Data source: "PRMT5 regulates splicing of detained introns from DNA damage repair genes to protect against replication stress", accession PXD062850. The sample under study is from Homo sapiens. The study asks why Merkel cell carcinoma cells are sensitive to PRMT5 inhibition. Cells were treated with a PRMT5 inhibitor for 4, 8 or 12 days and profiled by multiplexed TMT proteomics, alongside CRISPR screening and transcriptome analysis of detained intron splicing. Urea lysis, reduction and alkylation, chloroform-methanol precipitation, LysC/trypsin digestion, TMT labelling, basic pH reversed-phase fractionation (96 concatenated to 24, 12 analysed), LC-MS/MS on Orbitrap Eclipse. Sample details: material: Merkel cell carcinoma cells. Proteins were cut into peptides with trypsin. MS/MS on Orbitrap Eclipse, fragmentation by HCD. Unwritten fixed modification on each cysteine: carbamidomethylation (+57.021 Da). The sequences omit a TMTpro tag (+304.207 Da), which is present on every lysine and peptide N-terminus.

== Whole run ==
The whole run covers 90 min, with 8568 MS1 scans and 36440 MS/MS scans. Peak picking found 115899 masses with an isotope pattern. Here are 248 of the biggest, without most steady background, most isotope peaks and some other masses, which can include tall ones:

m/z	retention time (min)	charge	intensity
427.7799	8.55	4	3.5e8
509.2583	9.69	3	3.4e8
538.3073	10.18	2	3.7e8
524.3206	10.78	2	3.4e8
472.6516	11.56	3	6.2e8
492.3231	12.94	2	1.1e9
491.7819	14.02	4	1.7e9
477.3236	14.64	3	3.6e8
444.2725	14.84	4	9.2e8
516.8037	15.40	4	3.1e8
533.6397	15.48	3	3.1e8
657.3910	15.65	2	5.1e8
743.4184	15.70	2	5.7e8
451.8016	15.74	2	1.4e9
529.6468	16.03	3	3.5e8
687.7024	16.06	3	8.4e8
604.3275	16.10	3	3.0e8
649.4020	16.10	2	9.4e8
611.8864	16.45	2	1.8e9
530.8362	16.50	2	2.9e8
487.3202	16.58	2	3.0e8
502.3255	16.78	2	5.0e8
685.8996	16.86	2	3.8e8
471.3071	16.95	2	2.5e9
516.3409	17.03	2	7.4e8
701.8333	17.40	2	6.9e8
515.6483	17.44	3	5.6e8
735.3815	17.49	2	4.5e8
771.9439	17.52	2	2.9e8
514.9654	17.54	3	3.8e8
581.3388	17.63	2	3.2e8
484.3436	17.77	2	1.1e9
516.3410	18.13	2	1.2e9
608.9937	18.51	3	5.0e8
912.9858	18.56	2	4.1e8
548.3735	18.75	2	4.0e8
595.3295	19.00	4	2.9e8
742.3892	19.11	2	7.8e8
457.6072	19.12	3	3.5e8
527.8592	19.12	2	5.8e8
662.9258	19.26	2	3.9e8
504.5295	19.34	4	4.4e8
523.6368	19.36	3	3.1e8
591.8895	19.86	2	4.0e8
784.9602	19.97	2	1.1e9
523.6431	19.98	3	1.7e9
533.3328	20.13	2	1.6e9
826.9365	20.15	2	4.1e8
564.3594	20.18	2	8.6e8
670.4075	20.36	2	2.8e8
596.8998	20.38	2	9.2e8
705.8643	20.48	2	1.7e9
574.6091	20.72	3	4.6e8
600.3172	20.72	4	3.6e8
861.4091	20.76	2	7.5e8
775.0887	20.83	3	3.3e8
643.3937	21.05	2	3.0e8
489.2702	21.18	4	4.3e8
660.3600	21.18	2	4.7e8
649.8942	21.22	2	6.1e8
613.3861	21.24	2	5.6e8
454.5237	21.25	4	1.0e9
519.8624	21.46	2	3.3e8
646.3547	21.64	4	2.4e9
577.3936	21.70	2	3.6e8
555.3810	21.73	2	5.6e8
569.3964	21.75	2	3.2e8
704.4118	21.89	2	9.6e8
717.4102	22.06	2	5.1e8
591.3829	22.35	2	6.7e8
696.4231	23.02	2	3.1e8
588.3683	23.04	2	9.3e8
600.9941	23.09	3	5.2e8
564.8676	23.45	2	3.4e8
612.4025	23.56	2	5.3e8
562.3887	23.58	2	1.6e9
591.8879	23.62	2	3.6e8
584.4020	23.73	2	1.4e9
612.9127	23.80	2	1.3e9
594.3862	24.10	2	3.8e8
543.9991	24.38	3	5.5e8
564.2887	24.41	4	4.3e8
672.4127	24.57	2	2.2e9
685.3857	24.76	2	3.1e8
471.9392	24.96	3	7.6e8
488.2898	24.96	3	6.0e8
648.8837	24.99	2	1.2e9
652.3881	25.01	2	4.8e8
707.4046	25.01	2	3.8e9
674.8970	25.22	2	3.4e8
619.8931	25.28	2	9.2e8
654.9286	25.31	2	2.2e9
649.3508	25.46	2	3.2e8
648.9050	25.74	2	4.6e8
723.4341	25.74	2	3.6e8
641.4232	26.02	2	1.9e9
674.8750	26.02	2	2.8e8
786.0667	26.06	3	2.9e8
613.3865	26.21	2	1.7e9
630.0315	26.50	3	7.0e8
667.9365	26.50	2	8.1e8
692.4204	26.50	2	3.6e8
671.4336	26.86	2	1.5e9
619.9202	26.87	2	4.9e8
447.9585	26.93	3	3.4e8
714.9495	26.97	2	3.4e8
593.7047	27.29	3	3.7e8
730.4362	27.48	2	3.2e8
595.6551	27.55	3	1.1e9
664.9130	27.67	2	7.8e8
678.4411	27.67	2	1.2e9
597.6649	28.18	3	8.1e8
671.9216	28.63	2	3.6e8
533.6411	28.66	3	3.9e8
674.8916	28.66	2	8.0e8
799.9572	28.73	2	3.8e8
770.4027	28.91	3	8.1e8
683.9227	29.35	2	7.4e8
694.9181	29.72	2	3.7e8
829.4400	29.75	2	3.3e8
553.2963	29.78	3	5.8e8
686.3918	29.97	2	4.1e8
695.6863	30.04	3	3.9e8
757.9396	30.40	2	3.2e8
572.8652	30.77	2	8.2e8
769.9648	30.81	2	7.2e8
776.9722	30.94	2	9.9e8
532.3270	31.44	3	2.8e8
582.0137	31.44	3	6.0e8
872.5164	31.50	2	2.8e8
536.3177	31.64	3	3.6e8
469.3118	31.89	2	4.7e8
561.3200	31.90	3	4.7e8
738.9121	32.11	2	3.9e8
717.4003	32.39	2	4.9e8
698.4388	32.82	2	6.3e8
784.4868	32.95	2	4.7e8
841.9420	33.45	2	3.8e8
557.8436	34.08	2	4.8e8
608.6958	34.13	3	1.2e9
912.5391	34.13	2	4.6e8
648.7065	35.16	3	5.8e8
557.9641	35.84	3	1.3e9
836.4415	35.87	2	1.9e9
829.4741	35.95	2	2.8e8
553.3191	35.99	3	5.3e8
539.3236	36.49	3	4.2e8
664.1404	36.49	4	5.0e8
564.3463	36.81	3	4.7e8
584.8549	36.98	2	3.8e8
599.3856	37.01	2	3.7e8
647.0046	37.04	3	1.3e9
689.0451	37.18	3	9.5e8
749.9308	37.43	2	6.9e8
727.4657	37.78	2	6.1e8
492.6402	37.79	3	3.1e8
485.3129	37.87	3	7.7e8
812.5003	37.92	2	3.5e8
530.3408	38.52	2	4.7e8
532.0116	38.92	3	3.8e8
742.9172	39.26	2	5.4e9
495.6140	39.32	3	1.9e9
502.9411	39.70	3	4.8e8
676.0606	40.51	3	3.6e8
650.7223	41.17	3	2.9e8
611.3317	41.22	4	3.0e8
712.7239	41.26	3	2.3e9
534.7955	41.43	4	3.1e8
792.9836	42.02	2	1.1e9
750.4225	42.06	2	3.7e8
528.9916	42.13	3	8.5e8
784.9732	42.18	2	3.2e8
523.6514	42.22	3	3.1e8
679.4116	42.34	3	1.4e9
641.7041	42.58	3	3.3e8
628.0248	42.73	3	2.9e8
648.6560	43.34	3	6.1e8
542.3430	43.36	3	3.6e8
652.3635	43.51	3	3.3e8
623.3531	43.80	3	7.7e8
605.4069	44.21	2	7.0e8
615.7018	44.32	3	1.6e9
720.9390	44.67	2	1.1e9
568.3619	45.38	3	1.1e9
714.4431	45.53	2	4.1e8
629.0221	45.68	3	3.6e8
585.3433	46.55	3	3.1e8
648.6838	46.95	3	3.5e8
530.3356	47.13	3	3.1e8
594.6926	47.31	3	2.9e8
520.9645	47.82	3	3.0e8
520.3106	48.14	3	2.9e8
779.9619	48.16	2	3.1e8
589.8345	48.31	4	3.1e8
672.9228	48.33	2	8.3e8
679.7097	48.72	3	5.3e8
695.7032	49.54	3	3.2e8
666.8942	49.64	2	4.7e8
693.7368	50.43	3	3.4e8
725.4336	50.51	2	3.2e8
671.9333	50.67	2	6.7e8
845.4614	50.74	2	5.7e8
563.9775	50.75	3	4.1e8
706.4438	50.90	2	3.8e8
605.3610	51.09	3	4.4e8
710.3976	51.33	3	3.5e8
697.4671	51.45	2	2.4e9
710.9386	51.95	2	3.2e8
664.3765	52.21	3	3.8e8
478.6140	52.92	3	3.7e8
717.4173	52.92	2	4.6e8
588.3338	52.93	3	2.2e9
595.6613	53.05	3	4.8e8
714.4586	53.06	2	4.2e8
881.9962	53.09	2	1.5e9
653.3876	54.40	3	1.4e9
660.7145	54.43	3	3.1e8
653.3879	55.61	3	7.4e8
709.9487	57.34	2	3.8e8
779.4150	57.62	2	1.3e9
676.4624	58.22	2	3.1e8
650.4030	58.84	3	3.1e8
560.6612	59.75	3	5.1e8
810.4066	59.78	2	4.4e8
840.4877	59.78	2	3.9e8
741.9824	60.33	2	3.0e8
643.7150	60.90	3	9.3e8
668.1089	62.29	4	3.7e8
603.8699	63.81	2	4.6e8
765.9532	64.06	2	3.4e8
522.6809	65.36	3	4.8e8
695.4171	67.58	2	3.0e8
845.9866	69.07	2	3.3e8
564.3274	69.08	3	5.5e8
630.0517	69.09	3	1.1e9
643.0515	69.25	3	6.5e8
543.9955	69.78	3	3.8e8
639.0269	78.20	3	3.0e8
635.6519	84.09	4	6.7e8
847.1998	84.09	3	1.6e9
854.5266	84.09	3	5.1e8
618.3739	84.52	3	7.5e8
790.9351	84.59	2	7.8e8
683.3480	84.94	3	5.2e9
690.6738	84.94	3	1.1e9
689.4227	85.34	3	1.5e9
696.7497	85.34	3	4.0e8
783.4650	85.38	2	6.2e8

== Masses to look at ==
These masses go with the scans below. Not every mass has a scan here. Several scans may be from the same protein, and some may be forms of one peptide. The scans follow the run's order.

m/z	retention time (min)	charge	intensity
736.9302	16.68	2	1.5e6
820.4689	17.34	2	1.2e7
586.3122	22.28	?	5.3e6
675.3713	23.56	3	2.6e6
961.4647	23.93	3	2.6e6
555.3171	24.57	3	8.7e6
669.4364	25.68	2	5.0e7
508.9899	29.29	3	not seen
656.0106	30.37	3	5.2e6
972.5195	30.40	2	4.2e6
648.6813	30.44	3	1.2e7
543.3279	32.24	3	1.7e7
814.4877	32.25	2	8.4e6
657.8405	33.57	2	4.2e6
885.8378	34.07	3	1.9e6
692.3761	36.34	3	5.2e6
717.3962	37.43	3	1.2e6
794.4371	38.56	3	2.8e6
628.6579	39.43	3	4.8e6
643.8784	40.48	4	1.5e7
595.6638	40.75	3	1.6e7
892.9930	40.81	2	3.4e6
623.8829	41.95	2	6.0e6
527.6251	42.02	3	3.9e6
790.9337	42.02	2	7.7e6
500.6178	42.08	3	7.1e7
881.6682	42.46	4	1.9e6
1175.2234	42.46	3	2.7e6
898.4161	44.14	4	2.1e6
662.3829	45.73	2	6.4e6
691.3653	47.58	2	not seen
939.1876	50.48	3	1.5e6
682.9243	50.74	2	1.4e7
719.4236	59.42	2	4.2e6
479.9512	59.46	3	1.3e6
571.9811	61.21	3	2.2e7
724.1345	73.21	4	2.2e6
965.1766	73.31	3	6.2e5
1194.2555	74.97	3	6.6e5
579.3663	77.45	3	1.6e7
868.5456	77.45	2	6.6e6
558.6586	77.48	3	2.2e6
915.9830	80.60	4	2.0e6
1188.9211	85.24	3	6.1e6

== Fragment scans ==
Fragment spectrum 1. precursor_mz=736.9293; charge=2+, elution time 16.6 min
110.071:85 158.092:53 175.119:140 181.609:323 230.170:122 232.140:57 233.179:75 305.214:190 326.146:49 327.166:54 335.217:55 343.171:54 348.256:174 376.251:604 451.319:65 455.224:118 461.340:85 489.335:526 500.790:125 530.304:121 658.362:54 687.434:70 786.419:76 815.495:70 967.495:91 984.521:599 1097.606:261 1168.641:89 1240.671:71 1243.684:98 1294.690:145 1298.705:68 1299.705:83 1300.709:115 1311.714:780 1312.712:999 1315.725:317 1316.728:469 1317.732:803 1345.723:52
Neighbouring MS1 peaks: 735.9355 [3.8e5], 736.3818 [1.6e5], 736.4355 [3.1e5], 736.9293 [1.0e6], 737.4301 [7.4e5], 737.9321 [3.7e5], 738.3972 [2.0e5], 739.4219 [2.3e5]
Fragment annotation:
- y1, 175.119
- y2, 232.140
- y5, 530.304
- y6, 658.362
- y7, 786.419
- y9, 984.521
- y10, 1097.606
- b1, 376.251
- b2, 489.335
- b4, 687.434
- b5, 815.495
- y1-17, 158.092
- y3-17, 343.171
- y9-17, 967.495
- a1, 348.256
- a2, 461.340
- int PTQ, 327.166
- int PTQQ, 455.224
- whole tag, 305.214
Call: ALPTQQGLQGR
Confidence: firm, 99%

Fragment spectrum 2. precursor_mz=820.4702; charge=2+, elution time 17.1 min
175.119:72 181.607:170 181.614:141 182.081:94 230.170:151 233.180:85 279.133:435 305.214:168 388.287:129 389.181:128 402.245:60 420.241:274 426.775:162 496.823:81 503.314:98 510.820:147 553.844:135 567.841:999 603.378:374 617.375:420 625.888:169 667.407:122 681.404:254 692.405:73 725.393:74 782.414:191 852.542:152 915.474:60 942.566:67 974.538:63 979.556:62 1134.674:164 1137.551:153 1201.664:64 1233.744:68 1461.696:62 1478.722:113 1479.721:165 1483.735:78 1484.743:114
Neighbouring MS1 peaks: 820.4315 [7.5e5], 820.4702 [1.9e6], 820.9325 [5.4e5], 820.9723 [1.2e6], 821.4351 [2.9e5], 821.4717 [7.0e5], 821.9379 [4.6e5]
Fragment annotation:
- y1, 182.081
- y2, 279.133
- b1, 420.241
- b2, 852.542
- b4^2, 510.820
- b5, 1134.674
- b5^2, 567.841
- b6, 1233.744
- b6^2, 617.375
- b7^2, 681.404
- y3-18, 389.181
- whole tag, 305.214
Call: DKPANVQPY
Confidence: firm, 99%

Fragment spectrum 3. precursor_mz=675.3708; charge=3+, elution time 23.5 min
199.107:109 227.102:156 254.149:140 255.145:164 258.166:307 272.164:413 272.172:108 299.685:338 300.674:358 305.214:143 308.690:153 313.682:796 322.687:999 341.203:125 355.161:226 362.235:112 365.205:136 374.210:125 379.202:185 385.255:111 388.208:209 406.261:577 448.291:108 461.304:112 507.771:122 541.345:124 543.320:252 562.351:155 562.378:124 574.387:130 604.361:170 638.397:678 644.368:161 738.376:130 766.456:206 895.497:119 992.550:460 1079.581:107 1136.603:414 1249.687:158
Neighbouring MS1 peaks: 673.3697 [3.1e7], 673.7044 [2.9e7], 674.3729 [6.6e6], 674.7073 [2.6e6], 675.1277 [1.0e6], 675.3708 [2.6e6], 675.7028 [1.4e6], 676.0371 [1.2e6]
Fragment annotation:
- y2, 272.172
- y3, 385.255
- y5, 541.345
- y6, 638.397
- y7, 766.456
- y8, 895.497
- y9, 992.550
- y10, 1079.581
- y11, 1136.603
- y12, 1249.687
- b1, 406.261
- b2, 543.320
- b2^2, 272.164
- b3, 644.368
- b3^2, 322.687
- b4^2, 388.208
- y2-17, 255.145
- b3-18^2, 313.682
- b4-18^2, 379.202
- b7-18^2, 507.771
- int PE-28, 199.107
- int PE, 227.102
- int PGV, 254.149
- int PEQ, 355.161
- whole tag, 305.214
Call: THTMLGSPEQPGVIPR
Confidence: firm, 99%

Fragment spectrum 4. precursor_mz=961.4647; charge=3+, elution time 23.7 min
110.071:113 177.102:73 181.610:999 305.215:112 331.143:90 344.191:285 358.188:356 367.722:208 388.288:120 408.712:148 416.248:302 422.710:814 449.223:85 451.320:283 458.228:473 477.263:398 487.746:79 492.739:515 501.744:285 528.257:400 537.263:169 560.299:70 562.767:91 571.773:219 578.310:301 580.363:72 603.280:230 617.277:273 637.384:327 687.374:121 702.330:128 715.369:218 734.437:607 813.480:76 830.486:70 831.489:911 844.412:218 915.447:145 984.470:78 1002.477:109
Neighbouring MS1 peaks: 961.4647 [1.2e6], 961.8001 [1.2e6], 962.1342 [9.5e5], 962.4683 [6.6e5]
Fragment annotation:
- y1, 451.320
- y2, 580.363
- y3, 637.384
- y4, 734.437
- y4^2, 367.722
- y5, 831.489
- y5^2, 416.248
- y15^2, 984.470
- b2, 477.263
- b3, 578.310
- b4, 715.369
- b4^2, 358.188
- b5, 844.412
- b5^2, 422.710
- b6, 915.447
- b6^2, 458.228
- b7, 1002.477
- b7^2, 501.744
- b8^2, 537.263
- b9^2, 617.277
- b11^2, 702.330
- y5-18, 813.480
- b3-18, 560.299
- b6-18^2, 449.223
- b7-18^2, 492.739
- b8-18^2, 528.257
- a4, 687.374
- int CLG, 331.143
- imm(H), 110.071
- whole tag, 305.215
Call: GDTHEASACLGFQEEDPPGEK
Confidence: firm, 99%

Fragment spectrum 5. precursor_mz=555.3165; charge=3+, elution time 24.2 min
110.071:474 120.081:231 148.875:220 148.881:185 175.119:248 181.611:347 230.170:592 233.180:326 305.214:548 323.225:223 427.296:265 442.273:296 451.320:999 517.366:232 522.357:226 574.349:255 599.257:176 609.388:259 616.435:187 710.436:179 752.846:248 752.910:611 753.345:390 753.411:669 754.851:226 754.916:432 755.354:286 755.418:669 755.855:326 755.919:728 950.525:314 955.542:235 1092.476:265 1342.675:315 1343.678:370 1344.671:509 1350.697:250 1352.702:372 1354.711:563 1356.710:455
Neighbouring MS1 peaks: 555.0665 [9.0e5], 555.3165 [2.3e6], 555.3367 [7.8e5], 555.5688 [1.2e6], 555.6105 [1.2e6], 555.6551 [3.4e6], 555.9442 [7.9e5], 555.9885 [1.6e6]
Fragment annotation:
- y1, 451.320
- b3^2, 323.225
- b5, 955.542
- whole tag, 305.214
Call: LARYM[Oxidation]EEK
Confidence: speculative, 30%

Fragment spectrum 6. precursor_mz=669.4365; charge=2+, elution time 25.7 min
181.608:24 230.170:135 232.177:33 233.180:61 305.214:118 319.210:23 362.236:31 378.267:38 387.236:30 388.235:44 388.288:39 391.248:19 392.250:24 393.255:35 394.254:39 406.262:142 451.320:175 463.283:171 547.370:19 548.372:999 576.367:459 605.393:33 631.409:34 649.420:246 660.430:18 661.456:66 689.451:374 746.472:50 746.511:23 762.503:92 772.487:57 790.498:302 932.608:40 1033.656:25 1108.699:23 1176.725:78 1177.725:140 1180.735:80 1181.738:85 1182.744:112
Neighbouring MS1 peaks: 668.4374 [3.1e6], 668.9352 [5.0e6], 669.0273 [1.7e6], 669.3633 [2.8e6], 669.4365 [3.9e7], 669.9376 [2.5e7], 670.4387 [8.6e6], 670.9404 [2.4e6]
Fragment annotation:
- y1, 451.320
- y2, 548.372
- y3, 649.420
- y4, 762.503
- y6, 932.608
- b1, 406.262
- b2, 463.283
- b3, 576.367
- b4, 689.451
- b5, 790.498
- y3-18, 631.409
- b5-18, 772.487
- a1, 378.267
- a4, 661.456
- p-18^2, 660.430
- whole tag, 305.214
Call: TGLITPK
Confidence: firm, 99%

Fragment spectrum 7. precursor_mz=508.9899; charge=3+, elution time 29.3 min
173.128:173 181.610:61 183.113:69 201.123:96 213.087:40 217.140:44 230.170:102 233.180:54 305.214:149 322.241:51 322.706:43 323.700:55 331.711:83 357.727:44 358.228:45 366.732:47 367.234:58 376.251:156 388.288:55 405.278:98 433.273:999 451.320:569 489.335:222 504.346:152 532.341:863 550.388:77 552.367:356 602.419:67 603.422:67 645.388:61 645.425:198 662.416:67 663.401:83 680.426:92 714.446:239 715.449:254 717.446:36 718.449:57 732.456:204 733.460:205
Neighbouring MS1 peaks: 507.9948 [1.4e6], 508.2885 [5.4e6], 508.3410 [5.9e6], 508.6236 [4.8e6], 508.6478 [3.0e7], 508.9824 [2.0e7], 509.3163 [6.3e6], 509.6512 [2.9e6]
Fragment annotation:
- y1, 451.320
- y2, 552.367
- y3, 680.426
- b1, 433.273
- b2, 532.341
- b3, 645.425
- b4, 732.456
- y3-18, 662.416
- y3-17, 663.401
- y3-18^2, 331.711
- b4-18, 714.446
- a1, 405.278
- a2, 504.346
- int IS-28, 173.128
- int IS-18, 183.113
- int IS, 201.123
- whole tag, 305.214
Call: QVISLQTK
Confidence: firm, 99%

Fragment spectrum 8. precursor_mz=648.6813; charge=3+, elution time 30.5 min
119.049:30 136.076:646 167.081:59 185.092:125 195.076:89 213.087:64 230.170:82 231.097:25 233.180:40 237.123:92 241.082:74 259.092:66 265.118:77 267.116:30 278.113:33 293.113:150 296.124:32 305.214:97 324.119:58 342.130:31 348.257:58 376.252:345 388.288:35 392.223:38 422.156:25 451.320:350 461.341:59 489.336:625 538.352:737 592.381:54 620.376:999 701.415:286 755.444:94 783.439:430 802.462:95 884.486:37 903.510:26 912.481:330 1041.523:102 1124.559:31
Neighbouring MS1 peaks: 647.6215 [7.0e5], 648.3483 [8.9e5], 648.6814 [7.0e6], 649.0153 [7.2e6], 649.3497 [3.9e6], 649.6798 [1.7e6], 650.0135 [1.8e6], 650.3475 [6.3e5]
Fragment annotation:
- y1, 451.320
- y2, 538.352
- y3, 701.415
- y4, 802.462
- y5, 903.510
- b1, 376.252
- b2, 489.336
- b3, 620.376
- b4, 783.439
- b5, 912.481
- b6, 1041.523
- b7-18, 1124.559
- a1, 348.257
- a2, 461.341
- a3, 592.381
- a4, 755.444
- a5, 884.486
- int ET-18, 213.087
- int ET, 231.097
- int TY-28, 237.123
- int EE-18, 241.082
- int EE, 259.092
- int TY, 265.118
- int YE, 293.113
- int YEE, 422.156
- imm(Y), 136.076
- whole tag, 305.214
Call: AIMYEETTYSK
Confidence: firm, 99%

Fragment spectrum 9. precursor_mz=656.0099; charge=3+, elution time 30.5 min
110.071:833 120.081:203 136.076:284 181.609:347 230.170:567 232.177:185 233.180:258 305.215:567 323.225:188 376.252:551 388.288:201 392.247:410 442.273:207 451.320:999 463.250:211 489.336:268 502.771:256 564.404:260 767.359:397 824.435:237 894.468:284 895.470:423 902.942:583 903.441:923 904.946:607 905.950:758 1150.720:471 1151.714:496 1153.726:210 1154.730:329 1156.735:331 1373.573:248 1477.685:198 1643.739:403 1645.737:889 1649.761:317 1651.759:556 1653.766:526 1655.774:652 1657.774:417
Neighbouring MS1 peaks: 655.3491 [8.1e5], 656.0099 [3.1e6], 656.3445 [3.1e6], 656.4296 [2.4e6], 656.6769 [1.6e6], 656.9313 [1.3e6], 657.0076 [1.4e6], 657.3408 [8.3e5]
Fragment annotation: nothing assigned
Call: unidentified

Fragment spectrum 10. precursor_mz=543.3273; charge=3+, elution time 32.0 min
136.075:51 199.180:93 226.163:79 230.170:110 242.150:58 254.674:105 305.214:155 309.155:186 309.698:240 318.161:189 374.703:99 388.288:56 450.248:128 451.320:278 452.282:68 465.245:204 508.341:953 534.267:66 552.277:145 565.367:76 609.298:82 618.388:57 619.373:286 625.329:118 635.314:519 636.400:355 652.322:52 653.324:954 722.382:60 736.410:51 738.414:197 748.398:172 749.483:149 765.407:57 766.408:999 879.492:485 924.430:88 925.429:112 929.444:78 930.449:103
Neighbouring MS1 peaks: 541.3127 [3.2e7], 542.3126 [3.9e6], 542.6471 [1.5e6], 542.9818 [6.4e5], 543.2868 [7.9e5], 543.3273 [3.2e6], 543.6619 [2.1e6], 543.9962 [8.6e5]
Fragment annotation:
- y1, 451.320
- y1^2, 226.163
- y2, 508.341
- y2^2, 254.674
- y3, 636.400
- y4, 749.483
- b1, 465.245
- b2, 552.277
- b3, 653.324
- b4, 766.408
- b5, 879.492
- y3-18, 618.388
- y3-17, 619.373
- b2-18, 534.267
- b3-18, 635.314
- b4-18, 748.398
- a3, 625.329
- a4, 738.414
- int LQ, 242.150
- whole tag, 305.214
Call: CSTILLQGK
Confidence: firm, 99%

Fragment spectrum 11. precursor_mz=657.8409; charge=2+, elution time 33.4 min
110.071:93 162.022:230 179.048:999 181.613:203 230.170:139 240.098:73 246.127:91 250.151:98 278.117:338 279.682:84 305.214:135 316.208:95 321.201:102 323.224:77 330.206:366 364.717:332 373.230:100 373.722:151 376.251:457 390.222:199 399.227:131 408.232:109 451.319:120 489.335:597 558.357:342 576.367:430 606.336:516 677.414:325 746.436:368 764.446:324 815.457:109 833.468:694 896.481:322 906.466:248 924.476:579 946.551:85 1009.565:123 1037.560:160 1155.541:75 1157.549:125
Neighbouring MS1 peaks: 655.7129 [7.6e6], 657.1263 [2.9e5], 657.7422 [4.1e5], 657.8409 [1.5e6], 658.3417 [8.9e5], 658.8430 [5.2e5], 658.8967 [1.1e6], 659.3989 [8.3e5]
Fragment annotation:
- y1, 179.048
- y2, 278.117
- b1, 376.251
- b2, 489.335
- b3, 576.367
- b4, 677.414
- b5, 764.446
- b6, 924.476
- b7, 1037.560
- b3-18, 558.357
- b5-18, 746.436
- b6-18, 906.466
- a6, 896.481
- a7, 1009.565
- whole tag, 305.214
Call: ALSTSCLVC
Confidence: firm, 99%

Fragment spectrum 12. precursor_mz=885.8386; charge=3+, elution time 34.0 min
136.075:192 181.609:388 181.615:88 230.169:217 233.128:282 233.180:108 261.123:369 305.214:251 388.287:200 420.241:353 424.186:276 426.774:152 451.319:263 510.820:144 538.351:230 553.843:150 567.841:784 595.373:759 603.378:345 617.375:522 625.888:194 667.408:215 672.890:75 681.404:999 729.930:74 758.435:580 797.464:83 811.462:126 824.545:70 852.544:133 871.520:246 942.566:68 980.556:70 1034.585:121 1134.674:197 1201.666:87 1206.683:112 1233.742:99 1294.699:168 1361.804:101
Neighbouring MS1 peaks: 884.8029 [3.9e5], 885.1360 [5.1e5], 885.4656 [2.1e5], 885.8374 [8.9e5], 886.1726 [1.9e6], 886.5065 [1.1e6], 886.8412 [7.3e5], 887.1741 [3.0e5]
Relative to scan 2, the neutral mass is about 1015.57 Da heavier. Recurring here: that scan's b1, b2, b4^2, b5, b5^2, b6, b6^2 and b7^2. Shifted by that mass: that scan's y2 to 1294.699 (y8 here).
Fragment annotation:
- y1, 451.319
- y2, 538.351
- y3, 595.373
- y4, 758.435
- y5, 871.520
- y6, 1034.585
- y8, 1294.699
- b1, 420.241
- b2, 852.544
- b2^2, 426.774
- b4^2, 510.820
- b5, 1134.674
- b5^2, 567.841
- b6, 1233.742
- b6^2, 617.375
- b7, 1361.804
- b7^2, 681.404
- b8^2, 729.930
- b9^2, 811.462
- b7-17^2, 672.890
- a2, 824.545
- int PY-28, 233.128
- int PY, 261.123
- int PYY, 424.186
- imm(Y), 136.075
- whole tag, 305.214
Call: DKPANVQPYYLYGSK
Confidence: firm, 99%

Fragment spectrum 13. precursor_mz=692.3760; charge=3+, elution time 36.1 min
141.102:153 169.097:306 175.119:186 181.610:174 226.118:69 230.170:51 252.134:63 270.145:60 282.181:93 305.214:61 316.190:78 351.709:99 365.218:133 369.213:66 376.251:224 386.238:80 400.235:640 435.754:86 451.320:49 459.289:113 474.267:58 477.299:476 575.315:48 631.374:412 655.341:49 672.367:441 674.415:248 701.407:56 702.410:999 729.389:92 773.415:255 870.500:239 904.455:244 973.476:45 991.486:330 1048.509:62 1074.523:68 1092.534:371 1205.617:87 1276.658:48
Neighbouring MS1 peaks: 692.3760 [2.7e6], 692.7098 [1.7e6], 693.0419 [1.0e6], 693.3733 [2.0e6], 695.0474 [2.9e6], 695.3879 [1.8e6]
Fragment annotation:
- y1, 175.119
- y4, 474.267
- y5, 575.315
- y6, 672.367
- y7, 773.415
- y8, 904.455
- y9, 991.486
- y10, 1092.534
- y11, 1205.617
- y12, 1276.658
- b1, 376.251
- b2, 477.299
- b4, 631.374
- b5, 702.410
- b7, 870.500
- y6-17, 655.341
- y9-18, 973.476
- y10-18, 1074.523
- b2-18, 459.289
- a5, 674.415
- int AP-28, 141.102
- int AP, 169.097
- int PGA, 226.118
- int PTA-18, 252.134
- int PTA, 270.145
- int PAL, 282.181
- int PTAV, 369.213
- whole tag, 305.214
Call: ATPGAPALTSMTPTAVER
Confidence: firm, 99%

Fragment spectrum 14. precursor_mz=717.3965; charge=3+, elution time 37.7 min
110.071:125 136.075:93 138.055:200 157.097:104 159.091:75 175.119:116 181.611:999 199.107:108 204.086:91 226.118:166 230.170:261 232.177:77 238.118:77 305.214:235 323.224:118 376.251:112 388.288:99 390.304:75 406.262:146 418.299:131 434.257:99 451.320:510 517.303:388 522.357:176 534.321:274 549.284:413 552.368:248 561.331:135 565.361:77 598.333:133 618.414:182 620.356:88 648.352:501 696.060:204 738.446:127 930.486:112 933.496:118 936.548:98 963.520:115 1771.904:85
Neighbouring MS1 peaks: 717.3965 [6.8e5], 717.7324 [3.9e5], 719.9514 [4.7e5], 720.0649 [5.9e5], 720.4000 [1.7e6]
Fragment annotation:
- y1, 451.320
- y2, 552.368
- y3, 738.446
- y5, 936.548
- y6^2, 517.303
- b1, 434.257
- b2, 549.284
- b3, 648.352
- b6, 930.486
- a1, 406.262
- a3, 620.356
- imm(W), 159.091
- whole tag, 305.214
Call: EDVPQGVSPPTWTK selected as M+1
Confidence: firm, 99%

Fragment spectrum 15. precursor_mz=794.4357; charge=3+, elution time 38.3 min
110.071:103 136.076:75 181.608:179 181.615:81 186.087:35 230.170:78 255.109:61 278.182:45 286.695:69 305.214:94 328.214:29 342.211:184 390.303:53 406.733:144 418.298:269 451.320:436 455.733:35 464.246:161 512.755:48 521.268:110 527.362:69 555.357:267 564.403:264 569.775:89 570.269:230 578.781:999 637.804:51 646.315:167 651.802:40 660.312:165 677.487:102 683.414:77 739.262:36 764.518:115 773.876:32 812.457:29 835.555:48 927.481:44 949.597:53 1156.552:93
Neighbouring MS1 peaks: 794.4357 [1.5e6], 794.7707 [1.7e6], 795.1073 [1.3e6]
Fragment annotation:
- y1, 451.320
- y2, 564.403
- y3, 677.487
- y4, 764.518
- y5, 835.555
- y6, 949.597
- b1, 418.298
- b2, 555.357
- b2^2, 278.182
- b3, 683.414
- b3^2, 342.211
- b4, 812.457
- b4^2, 406.733
- b5, 927.481
- b5^2, 464.246
- b6^2, 521.268
- b7, 1156.552
- b7^2, 578.781
- b8^2, 660.312
- b10^2, 773.876
- b5-17^2, 455.733
- b6-17^2, 512.755
- b7-18^2, 569.775
- b7-17^2, 570.269
- b8-17^2, 651.802
- a1, 390.303
- a2, 527.362
- int NA, 186.087
- imm(H), 110.071
- imm(Y), 136.076
- whole tag, 305.214
Call: LHQEDNDYINASLIK
Confidence: firm, 99%

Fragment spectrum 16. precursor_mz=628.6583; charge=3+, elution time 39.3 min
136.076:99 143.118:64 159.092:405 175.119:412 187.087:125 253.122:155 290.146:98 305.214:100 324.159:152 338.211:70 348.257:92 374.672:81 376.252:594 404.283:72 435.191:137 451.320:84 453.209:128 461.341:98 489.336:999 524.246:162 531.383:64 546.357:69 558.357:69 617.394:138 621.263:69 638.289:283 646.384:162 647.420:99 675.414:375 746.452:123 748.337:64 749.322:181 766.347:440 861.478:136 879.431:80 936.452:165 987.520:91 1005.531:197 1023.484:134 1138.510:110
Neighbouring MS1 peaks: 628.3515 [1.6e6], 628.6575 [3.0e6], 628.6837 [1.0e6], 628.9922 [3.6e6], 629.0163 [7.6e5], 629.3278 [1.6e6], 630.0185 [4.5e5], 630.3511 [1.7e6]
Fragment annotation:
- y1, 175.119
- y2, 290.146
- y3, 453.209
- y4, 524.246
- y5, 638.289
- y6, 766.347
- y7, 879.431
- y8, 936.452
- y9, 1023.484
- y10, 1138.510
- b1, 376.252
- b2, 489.336
- b3, 675.414
- b4, 746.452
- b5, 861.478
- b7, 1005.531
- y5-17, 621.263
- y6-18, 748.337
- y6-17, 749.322
- y6-18^2, 374.672
- b7-18, 987.520
- a1, 348.257
- a2, 461.341
- a3, 647.420
- imm(Y), 136.076
- imm(W), 159.092
- whole tag, 305.214
Call: ALWADSGIQNAYDR
Confidence: firm, 99%

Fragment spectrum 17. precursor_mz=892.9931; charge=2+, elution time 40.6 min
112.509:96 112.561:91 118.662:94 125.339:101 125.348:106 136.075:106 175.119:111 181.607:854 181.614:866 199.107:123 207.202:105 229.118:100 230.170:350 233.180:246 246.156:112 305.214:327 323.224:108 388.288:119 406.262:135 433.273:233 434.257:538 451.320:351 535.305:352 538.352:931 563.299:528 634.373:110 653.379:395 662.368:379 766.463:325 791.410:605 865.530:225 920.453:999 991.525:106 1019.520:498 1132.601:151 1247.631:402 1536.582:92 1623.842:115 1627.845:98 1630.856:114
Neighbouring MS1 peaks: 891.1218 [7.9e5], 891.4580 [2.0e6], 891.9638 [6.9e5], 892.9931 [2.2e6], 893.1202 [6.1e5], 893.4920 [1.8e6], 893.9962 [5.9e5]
Fragment annotation:
- y1, 451.320
- y2, 538.352
- y3, 653.379
- y4, 766.463
- y5, 865.530
- y5^2, 433.273
- b1, 434.257
- b2, 563.299
- b3, 662.368
- b4, 791.410
- b5, 920.453
- b6, 1019.520
- b7, 1132.601
- b8, 1247.631
- a1, 406.262
- a2, 535.305
- a3, 634.373
- a6, 991.525
- int EV, 229.118
- whole tag, 305.214
Call: EEVEEVLDSK
Confidence: firm, 99%

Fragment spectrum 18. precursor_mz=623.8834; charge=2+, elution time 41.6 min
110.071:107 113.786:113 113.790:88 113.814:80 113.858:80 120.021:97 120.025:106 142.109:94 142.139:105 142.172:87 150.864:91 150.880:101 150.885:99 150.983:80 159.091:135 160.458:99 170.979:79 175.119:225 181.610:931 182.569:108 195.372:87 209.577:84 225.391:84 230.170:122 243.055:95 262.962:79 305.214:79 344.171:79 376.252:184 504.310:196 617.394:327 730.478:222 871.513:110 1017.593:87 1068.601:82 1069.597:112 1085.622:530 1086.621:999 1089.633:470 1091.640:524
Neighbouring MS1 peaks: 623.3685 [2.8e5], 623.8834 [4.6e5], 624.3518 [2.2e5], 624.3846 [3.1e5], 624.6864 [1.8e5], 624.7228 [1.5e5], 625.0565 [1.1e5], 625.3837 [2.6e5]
Fragment annotation:
- y1, 175.119
- y7, 871.513
- b1, 376.252
- b2, 504.310
- b3, 617.394
- b4, 730.478
- y2-17, 344.171
- imm(W), 159.091
- whole tag, 305.214
Call: AQLIVGWR
Confidence: good, 95%

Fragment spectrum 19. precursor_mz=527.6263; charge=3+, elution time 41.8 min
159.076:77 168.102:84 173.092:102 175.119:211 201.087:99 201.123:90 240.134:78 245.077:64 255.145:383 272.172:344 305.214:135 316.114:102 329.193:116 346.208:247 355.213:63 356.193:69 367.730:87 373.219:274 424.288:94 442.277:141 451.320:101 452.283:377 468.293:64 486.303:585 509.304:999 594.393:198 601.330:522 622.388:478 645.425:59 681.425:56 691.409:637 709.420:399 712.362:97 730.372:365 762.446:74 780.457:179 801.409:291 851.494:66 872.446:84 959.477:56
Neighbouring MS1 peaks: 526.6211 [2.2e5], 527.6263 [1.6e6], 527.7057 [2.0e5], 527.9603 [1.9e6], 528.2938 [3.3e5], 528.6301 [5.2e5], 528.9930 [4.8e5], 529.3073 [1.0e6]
Fragment annotation:
- y1, 175.119
- y2, 272.172
- y3, 373.219
- y4, 486.303
- y5, 601.330
- y6, 730.372
- y7, 801.409
- y8, 872.446
- y9, 959.477
- b1, 452.283
- b2, 509.304
- b3, 622.388
- b4, 709.420
- b5, 780.457
- b6, 851.494
- y2-17, 255.145
- y3-18, 355.213
- y3-17, 356.193
- y4-18, 468.293
- y6-18, 712.362
- b4-18, 691.409
- b5-18, 762.446
- a1, 424.288
- a3, 594.393
- a4, 681.425
- int SA, 159.076
- int AE-28, 173.092
- int AE, 201.087
- int LS, 201.123
- int ED, 245.077
- int AED, 316.114
- whole tag, 305.214
Call: FGLSAAEDITPR
Confidence: firm, 99%

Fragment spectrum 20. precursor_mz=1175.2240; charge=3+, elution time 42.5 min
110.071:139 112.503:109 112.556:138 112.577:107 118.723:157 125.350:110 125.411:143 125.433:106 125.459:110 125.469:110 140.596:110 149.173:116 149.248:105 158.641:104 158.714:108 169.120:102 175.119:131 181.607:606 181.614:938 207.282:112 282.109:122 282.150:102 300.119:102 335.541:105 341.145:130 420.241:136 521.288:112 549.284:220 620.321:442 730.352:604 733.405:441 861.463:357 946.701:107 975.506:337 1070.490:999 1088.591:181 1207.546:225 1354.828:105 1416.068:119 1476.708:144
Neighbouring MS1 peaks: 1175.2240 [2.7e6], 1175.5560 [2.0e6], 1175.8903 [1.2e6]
Fragment annotation:
- y1, 175.119
- y6, 730.352
- y9, 1070.490
- y10, 1207.546
- b1, 420.241
- b2, 549.284
- b3, 620.321
- b4, 733.405
- b5, 861.463
- b6, 975.506
- b7, 1088.591
- b11, 1476.708
- a2, 521.288
- int PDS-18, 282.109
- int PDS, 300.119
- int PQD, 341.145
- imm(H), 110.071
Call: DEALQNISADDLPDSASQAAHPQDSAFSYR
Confidence: good, 90%

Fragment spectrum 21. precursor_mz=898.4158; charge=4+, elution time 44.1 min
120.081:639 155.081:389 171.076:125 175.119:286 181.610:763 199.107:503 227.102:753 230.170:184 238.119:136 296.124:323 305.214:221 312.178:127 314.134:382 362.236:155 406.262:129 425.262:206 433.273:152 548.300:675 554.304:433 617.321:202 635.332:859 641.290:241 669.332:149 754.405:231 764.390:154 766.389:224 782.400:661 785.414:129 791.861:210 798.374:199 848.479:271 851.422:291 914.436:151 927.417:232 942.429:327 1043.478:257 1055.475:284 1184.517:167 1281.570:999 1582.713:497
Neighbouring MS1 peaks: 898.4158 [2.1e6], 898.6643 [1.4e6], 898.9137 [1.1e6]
Fragment annotation:
- y1, 175.119
- y2, 312.178
- y3, 425.262
- y4, 554.304
- y5, 669.332
- y6, 798.374
- y7, 927.417
- y8, 1055.475
- y9, 1184.517
- y10, 1281.570
- y10^2, 641.290
- y13^2, 791.861
- b1, 362.236
- b2, 433.273
- b3, 548.300
- b4, 635.332
- b5, 782.400
- b6, 942.429
- b7, 1043.478
- b12, 1582.713
- b4-18, 617.321
- b5-18, 764.390
- a5, 754.405
- a6, 914.436
- int GP, 155.081
- int TP, 199.107
- int PE, 227.102
- int PES-18, 296.124
- int PES, 314.134
- imm(F), 120.081
- whole tag, 305.214
Call: GADSFCTPEPESLGPGTPGFPEQEEDELHR selected as M+1
Confidence: firm, 99%

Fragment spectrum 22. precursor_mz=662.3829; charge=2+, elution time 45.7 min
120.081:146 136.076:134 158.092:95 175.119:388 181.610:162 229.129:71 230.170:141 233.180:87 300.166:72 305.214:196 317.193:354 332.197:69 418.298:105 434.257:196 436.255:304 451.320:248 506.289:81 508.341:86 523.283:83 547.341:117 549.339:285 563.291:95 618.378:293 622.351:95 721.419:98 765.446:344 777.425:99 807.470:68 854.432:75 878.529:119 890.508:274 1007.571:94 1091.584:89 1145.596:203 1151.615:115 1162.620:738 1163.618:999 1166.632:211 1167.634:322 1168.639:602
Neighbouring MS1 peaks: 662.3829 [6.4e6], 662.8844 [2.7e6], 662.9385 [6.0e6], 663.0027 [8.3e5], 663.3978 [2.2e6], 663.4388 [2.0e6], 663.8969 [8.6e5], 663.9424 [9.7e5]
Fragment annotation:
- y1, 175.119
- y3, 317.193
- y7, 777.425
- y8, 890.508
- b1, 434.257
- b2, 547.341
- b3, 618.378
- b4, 765.446
- b5, 878.529
- b6, 1007.571
- y1-17, 158.092
- y2-17, 229.129
- y3-17, 300.166
- int LAF, 332.197
- imm(F), 120.081
- whole tag, 305.214
Call: ELAFLEAAR
Confidence: firm, 99%

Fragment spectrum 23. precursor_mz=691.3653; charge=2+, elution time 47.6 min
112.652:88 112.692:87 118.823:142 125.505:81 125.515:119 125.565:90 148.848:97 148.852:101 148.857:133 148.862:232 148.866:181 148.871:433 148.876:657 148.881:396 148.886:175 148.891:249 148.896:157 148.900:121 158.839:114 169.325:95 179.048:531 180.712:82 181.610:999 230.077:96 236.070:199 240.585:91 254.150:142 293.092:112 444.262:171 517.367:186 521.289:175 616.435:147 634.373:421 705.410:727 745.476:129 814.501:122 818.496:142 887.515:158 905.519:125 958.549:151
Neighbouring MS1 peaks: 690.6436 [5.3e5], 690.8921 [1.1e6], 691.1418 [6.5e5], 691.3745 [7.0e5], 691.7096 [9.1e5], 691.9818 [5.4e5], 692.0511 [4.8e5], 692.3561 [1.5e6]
Fragment annotation:
- y1, 179.048
- y2, 236.070
- y3, 293.092
- b2, 521.289
- b3, 634.373
- b4, 705.410
- b5, 818.496
- b6, 905.519
- b6-18, 887.515
- b7-18, 958.549
Call: SELALSALGGC
Confidence: good, 90%

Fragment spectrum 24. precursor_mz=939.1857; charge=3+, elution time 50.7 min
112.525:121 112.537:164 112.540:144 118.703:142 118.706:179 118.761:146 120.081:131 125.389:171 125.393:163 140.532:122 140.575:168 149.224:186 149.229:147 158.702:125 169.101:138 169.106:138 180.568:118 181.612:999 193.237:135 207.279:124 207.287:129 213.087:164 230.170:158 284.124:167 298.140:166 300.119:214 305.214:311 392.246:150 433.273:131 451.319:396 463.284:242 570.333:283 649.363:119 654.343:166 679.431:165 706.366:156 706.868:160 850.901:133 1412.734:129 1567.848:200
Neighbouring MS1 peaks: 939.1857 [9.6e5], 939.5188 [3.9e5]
Fragment annotation:
- y1, 451.319
- y3, 679.431
- b1, 392.246
- b2, 463.284
- b3, 649.363
- b10^2, 706.366
- whole tag, 305.214
- b10^2+i, 706.868
Call: SAWPRPGEPEALPDSLQLDK selected as M+1
Confidence: fair, 80%

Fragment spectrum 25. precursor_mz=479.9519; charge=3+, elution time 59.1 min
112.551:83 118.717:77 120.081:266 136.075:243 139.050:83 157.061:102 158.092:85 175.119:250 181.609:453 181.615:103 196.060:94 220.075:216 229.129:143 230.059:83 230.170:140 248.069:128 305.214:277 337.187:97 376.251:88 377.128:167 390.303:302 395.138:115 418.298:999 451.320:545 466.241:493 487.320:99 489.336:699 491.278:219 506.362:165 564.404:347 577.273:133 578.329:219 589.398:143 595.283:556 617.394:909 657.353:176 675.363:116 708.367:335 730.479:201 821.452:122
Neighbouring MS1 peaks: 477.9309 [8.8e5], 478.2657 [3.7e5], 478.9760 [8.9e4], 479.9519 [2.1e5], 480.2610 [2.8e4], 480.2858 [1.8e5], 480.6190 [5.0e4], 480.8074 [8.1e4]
Fragment annotation:
- y1, 175.119
- y4, 466.241
- y5, 595.283
- y6, 708.367
- y7, 821.452
- b1, 418.298
- b2, 489.336
- b3, 617.394
- b4, 730.479
- y1-17, 158.092
- y2-17, 229.129
- y5-18, 577.273
- a1, 390.303
- a3, 589.398
- imm(Y), 136.075
- whole tag, 305.214
Call: LAQLLEGYAR
Confidence: firm, 99%

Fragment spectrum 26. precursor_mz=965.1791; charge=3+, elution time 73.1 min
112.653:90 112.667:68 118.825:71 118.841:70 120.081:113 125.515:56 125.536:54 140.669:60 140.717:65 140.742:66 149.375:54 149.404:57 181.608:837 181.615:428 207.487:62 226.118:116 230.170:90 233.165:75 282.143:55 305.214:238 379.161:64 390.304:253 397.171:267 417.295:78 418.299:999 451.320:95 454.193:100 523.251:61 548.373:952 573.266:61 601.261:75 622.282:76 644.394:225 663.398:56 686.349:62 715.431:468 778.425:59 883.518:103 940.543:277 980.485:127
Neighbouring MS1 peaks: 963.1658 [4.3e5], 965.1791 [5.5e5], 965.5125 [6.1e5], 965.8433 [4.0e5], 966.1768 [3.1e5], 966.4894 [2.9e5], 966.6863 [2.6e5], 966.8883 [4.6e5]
Fragment annotation:
- y1, 451.320
- y2, 548.373
- y3, 663.398
- y4, 778.425
- y6, 980.485
- b1, 418.299
- b3, 644.394
- b4, 715.431
- b6, 883.518
- b7, 940.543
- a1, 390.304
- int PAG, 226.118
- int PPS, 282.143
- int PPSD, 397.171
- int PEAPAG, 523.251
- int PPSDFG, 601.261
- imm(F), 120.081
- whole tag, 305.214
Call: IPEAPAGPPSDFGLFLSDDDPK
Confidence: good, 90%

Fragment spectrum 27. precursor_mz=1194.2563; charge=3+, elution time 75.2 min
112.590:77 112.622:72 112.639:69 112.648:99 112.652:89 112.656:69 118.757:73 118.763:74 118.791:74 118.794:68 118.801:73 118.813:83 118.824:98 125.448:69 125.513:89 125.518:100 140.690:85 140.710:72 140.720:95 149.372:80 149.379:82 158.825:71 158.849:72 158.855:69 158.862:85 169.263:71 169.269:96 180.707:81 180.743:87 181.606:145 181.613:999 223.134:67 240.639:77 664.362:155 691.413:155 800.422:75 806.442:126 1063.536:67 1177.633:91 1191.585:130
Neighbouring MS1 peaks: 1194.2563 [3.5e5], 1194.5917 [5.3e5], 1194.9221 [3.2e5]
Fragment annotation:
- y6, 664.362
- y11, 1191.585
- b3, 691.413
- b4, 806.442
- b6, 1063.536
Call: CLIDQELLSM[Oxidation]ANFEEYIPLDSDTVSTTR
Confidence: tentative, 60%

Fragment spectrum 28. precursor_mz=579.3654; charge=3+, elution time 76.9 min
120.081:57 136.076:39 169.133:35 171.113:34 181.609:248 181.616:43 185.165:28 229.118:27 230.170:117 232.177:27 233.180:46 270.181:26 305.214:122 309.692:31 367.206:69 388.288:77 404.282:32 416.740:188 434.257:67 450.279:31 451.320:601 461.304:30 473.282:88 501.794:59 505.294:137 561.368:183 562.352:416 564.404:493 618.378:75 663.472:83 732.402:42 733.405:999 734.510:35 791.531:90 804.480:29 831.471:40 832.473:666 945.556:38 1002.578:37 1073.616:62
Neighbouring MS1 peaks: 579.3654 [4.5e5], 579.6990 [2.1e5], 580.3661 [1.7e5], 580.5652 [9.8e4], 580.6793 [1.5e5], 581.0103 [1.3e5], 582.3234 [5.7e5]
Fragment annotation:
- y1, 451.320
- y2, 564.404
- y3, 663.472
- y4, 734.510
- y5, 791.531
- b1, 434.257
- b2, 505.294
- b3, 618.378
- b4, 733.405
- b5, 832.473
- b6, 945.556
- b7, 1002.578
- b8, 1073.616
- a5, 804.480
- int LG, 171.113
- int LD, 229.118
- int VLG, 270.181
- whole tag, 305.214
Call: EALDVLGAVLK
Confidence: firm, 99%

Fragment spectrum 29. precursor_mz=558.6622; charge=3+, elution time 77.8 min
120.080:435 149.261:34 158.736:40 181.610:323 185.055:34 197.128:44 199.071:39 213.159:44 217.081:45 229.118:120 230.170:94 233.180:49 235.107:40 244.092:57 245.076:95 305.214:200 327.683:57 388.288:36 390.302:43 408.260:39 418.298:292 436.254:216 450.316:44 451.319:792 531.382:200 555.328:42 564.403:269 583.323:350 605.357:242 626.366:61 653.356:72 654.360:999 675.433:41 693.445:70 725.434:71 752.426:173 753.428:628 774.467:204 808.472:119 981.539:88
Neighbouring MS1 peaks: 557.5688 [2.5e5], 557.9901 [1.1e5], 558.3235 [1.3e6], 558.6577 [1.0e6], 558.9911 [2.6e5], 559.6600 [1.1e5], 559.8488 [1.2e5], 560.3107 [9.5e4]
Fragment annotation:
- y1, 451.319
- y2, 564.403
- y3, 693.445
- y4, 808.472
- b1, 436.254
- b2, 583.323
- b3, 654.360
- b4, 753.428
- b6, 981.539
- y3-18, 675.433
- a1, 408.260
- a2, 555.328
- a3, 626.366
- a4, 725.434
- int VL, 213.159
- int DE-28, 217.081
- int LD, 229.118
- int DE, 245.076
- imm(F), 120.080
- whole tag, 305.214
Call: MFAVLDELK
Confidence: firm, 99%

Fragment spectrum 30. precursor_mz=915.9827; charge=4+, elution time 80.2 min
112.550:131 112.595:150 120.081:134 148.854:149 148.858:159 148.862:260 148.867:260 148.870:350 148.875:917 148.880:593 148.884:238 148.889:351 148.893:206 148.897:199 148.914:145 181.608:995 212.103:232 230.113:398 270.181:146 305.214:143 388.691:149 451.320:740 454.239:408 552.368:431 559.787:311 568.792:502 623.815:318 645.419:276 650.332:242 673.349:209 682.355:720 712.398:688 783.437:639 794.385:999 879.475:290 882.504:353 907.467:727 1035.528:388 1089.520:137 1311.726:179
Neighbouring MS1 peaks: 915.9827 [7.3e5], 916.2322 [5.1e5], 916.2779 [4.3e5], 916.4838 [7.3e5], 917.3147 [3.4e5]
Fragment annotation:
- y1, 451.320
- y2, 552.368
- y3, 712.398
- y4, 783.437
- y5, 882.504
- y9, 1311.726
- b3, 650.332
- b5, 794.385
- b6, 907.467
- b7, 1035.528
- a6, 879.475
- whole tag, 305.214
Call: TEDSGLQTQVIAAATQCALSTSQLVACTK
Confidence: good, 90%

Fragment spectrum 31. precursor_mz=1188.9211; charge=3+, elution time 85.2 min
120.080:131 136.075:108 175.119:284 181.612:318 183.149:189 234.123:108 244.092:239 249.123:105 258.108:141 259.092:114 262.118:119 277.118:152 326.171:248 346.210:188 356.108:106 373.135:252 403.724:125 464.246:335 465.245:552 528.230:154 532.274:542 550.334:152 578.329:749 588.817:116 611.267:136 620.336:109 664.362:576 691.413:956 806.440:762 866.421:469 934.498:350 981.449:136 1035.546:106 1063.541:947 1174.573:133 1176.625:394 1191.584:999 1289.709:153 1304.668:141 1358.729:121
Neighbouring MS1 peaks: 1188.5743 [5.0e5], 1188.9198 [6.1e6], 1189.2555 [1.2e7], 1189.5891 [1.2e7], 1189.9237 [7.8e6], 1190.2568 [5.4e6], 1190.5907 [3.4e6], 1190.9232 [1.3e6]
Fragment annotation:
- y1, 175.119
- y4, 464.246
- y6, 664.362
- y8, 866.421
- y9, 981.449
- y11, 1191.584
- y12, 1304.668
- b1, 465.245
- b2, 578.329
- b3, 691.413
- b4, 806.440
- b5, 934.498
- b6, 1063.541
- b7, 1176.625
- b8, 1289.709
- b9-18, 1358.729
- a2, 550.334
- a6, 1035.546
- int NF-28, 234.123
- int DQ, 244.092
- int FE-28, 249.123
- int QE, 258.108
- int EE, 259.092
- int NF, 262.118
- int FE, 277.118
- int PLD, 326.171
- int DQE, 373.135
- int PLDSD, 528.230
- imm(F), 120.080
- imm(Y), 136.075
Call: CLIDQELLSMANFEEYIPLDSDTVSTTR
Confidence: firm, 99%

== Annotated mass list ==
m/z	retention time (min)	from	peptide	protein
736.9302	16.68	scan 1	ALPTQQGLQGR	RAI1
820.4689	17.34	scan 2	DKPANVQPY	CYFIP2
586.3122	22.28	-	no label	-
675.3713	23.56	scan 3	THTMLGSPEQPGVIPR	KIF22
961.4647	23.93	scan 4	GDTHEASACLGFQEEDPPGEK	RAI1
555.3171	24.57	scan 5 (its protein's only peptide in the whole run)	LARYM[Oxidation]EEK (only a guess)	CCDC42, if the peptide is right (rests on one peptide)
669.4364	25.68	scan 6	TGLITPK	MSH6
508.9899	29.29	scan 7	QVISLQTK	MSH6
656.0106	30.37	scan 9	no label	-
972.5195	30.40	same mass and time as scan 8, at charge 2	AIMYEETTYSK	MSH6
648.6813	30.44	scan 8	AIMYEETTYSK	MSH6
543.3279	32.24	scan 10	CSTILLQGK	ATP1A3
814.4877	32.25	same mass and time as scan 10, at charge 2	CSTILLQGK	ATP1A3
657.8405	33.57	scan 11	ALSTSCLVC	RAI1
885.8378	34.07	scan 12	DKPANVQPYYLYGSK	CYFIP2
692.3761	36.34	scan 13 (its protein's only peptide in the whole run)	ATPGAPALTSMTPTAVER	HIRA (rests on one peptide)
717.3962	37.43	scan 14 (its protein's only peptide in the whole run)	EDVPQGVSPPTWTK selected as M+1	USH2A (rests on one peptide)
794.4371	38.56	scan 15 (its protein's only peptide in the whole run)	LHQEDNDYINASLIK	PTPN1 (rests on one peptide)
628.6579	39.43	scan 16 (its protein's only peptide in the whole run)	ALWADSGIQNAYDR	GNA13 (rests on one peptide)
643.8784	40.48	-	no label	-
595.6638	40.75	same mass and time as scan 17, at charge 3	EEVEEVLDSK	RAI1
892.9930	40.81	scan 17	EEVEEVLDSK	RAI1
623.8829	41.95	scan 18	AQLIVGWR	KIF22
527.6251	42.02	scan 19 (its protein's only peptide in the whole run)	FGLSAAEDITPR	PAXX (rests on one peptide)
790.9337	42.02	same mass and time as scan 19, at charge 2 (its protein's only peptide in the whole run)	FGLSAAEDITPR	PAXX (rests on one peptide)
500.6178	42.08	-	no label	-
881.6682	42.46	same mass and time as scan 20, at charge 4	DEALQNISADDLPDSASQAAHPQDSAFSYR	GAPVD1
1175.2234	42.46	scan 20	DEALQNISADDLPDSASQAAHPQDSAFSYR	GAPVD1
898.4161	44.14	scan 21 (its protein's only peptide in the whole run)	GADSFCTPEPESLGPGTPGFPEQEEDELHR selected as M+1	SLC4A2 (rests on one peptide)
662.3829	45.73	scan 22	ELAFLEAAR	PCYT2
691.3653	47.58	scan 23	SELALSALGGC	MSH6
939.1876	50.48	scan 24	SAWPRPGEPEALPDSLQLDK selected as M+1 (uncertain)	RAI1, if the peptide is right
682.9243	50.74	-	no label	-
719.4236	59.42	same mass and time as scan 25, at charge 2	LAQLLEGYAR	USP19
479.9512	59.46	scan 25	LAQLLEGYAR	USP19
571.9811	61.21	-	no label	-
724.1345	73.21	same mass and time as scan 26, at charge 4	IPEAPAGPPSDFGLFLSDDDPK	TLN1
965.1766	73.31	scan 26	IPEAPAGPPSDFGLFLSDDDPK	TLN1
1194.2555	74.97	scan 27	CLIDQELLSM[Oxidation]ANFEEYIPLDSDTVSTTR (uncertain)	MSH6, if the peptide is right
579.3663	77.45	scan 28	EALDVLGAVLK	MRPS27
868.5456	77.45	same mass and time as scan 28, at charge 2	EALDVLGAVLK	MRPS27
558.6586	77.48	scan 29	MFAVLDELK	CYFIP2 (or a close relative)
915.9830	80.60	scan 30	TEDSGLQTQVIAAATQCALSTSQLVACTK	TLN1
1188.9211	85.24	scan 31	CLIDQELLSMANFEEYIPLDSDTVSTTR	MSH6

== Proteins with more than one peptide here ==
- Scans 1, 4, 11 and 17: 4 peptides of Retinoic acid-induced protein 1 (RAI1, Q7Z5J4). These scans cover residues 84-94, 782-802, 902-911 and 1679-1687 of its 1906 residues. Scan 24 may belong here too.
- Scans 2, 12 and 29: 3 peptides of Cytoplasmic FMR1-interacting protein 2 (CYFIP2, Q96F07). These scans cover residues 167-175 and 902-916 of its 1278 residues. 1 of the peptides could also come from a close relative.
- Scans 3 and 18: 2 peptides of Kinesin-like protein KIF22 (KIF22, Q14807). These scans cover residues 134-149 and 615-622 of its 665 residues.
- Scans 6, 7, 8, 23 and 31: 5 peptides of DNA mismatch repair protein Msh6 (MSH6, P52701). These scans cover residues 677-687, 694-721, 842-852, 889-896 and 924-930 of its 1360 residues. Scan 27 may belong here too.
- Scans 26 and 30: 2 peptides of Talin-1 (TLN1, Q9Y490). These scans cover residues 36-57 and 693-721 of its 2541 residues.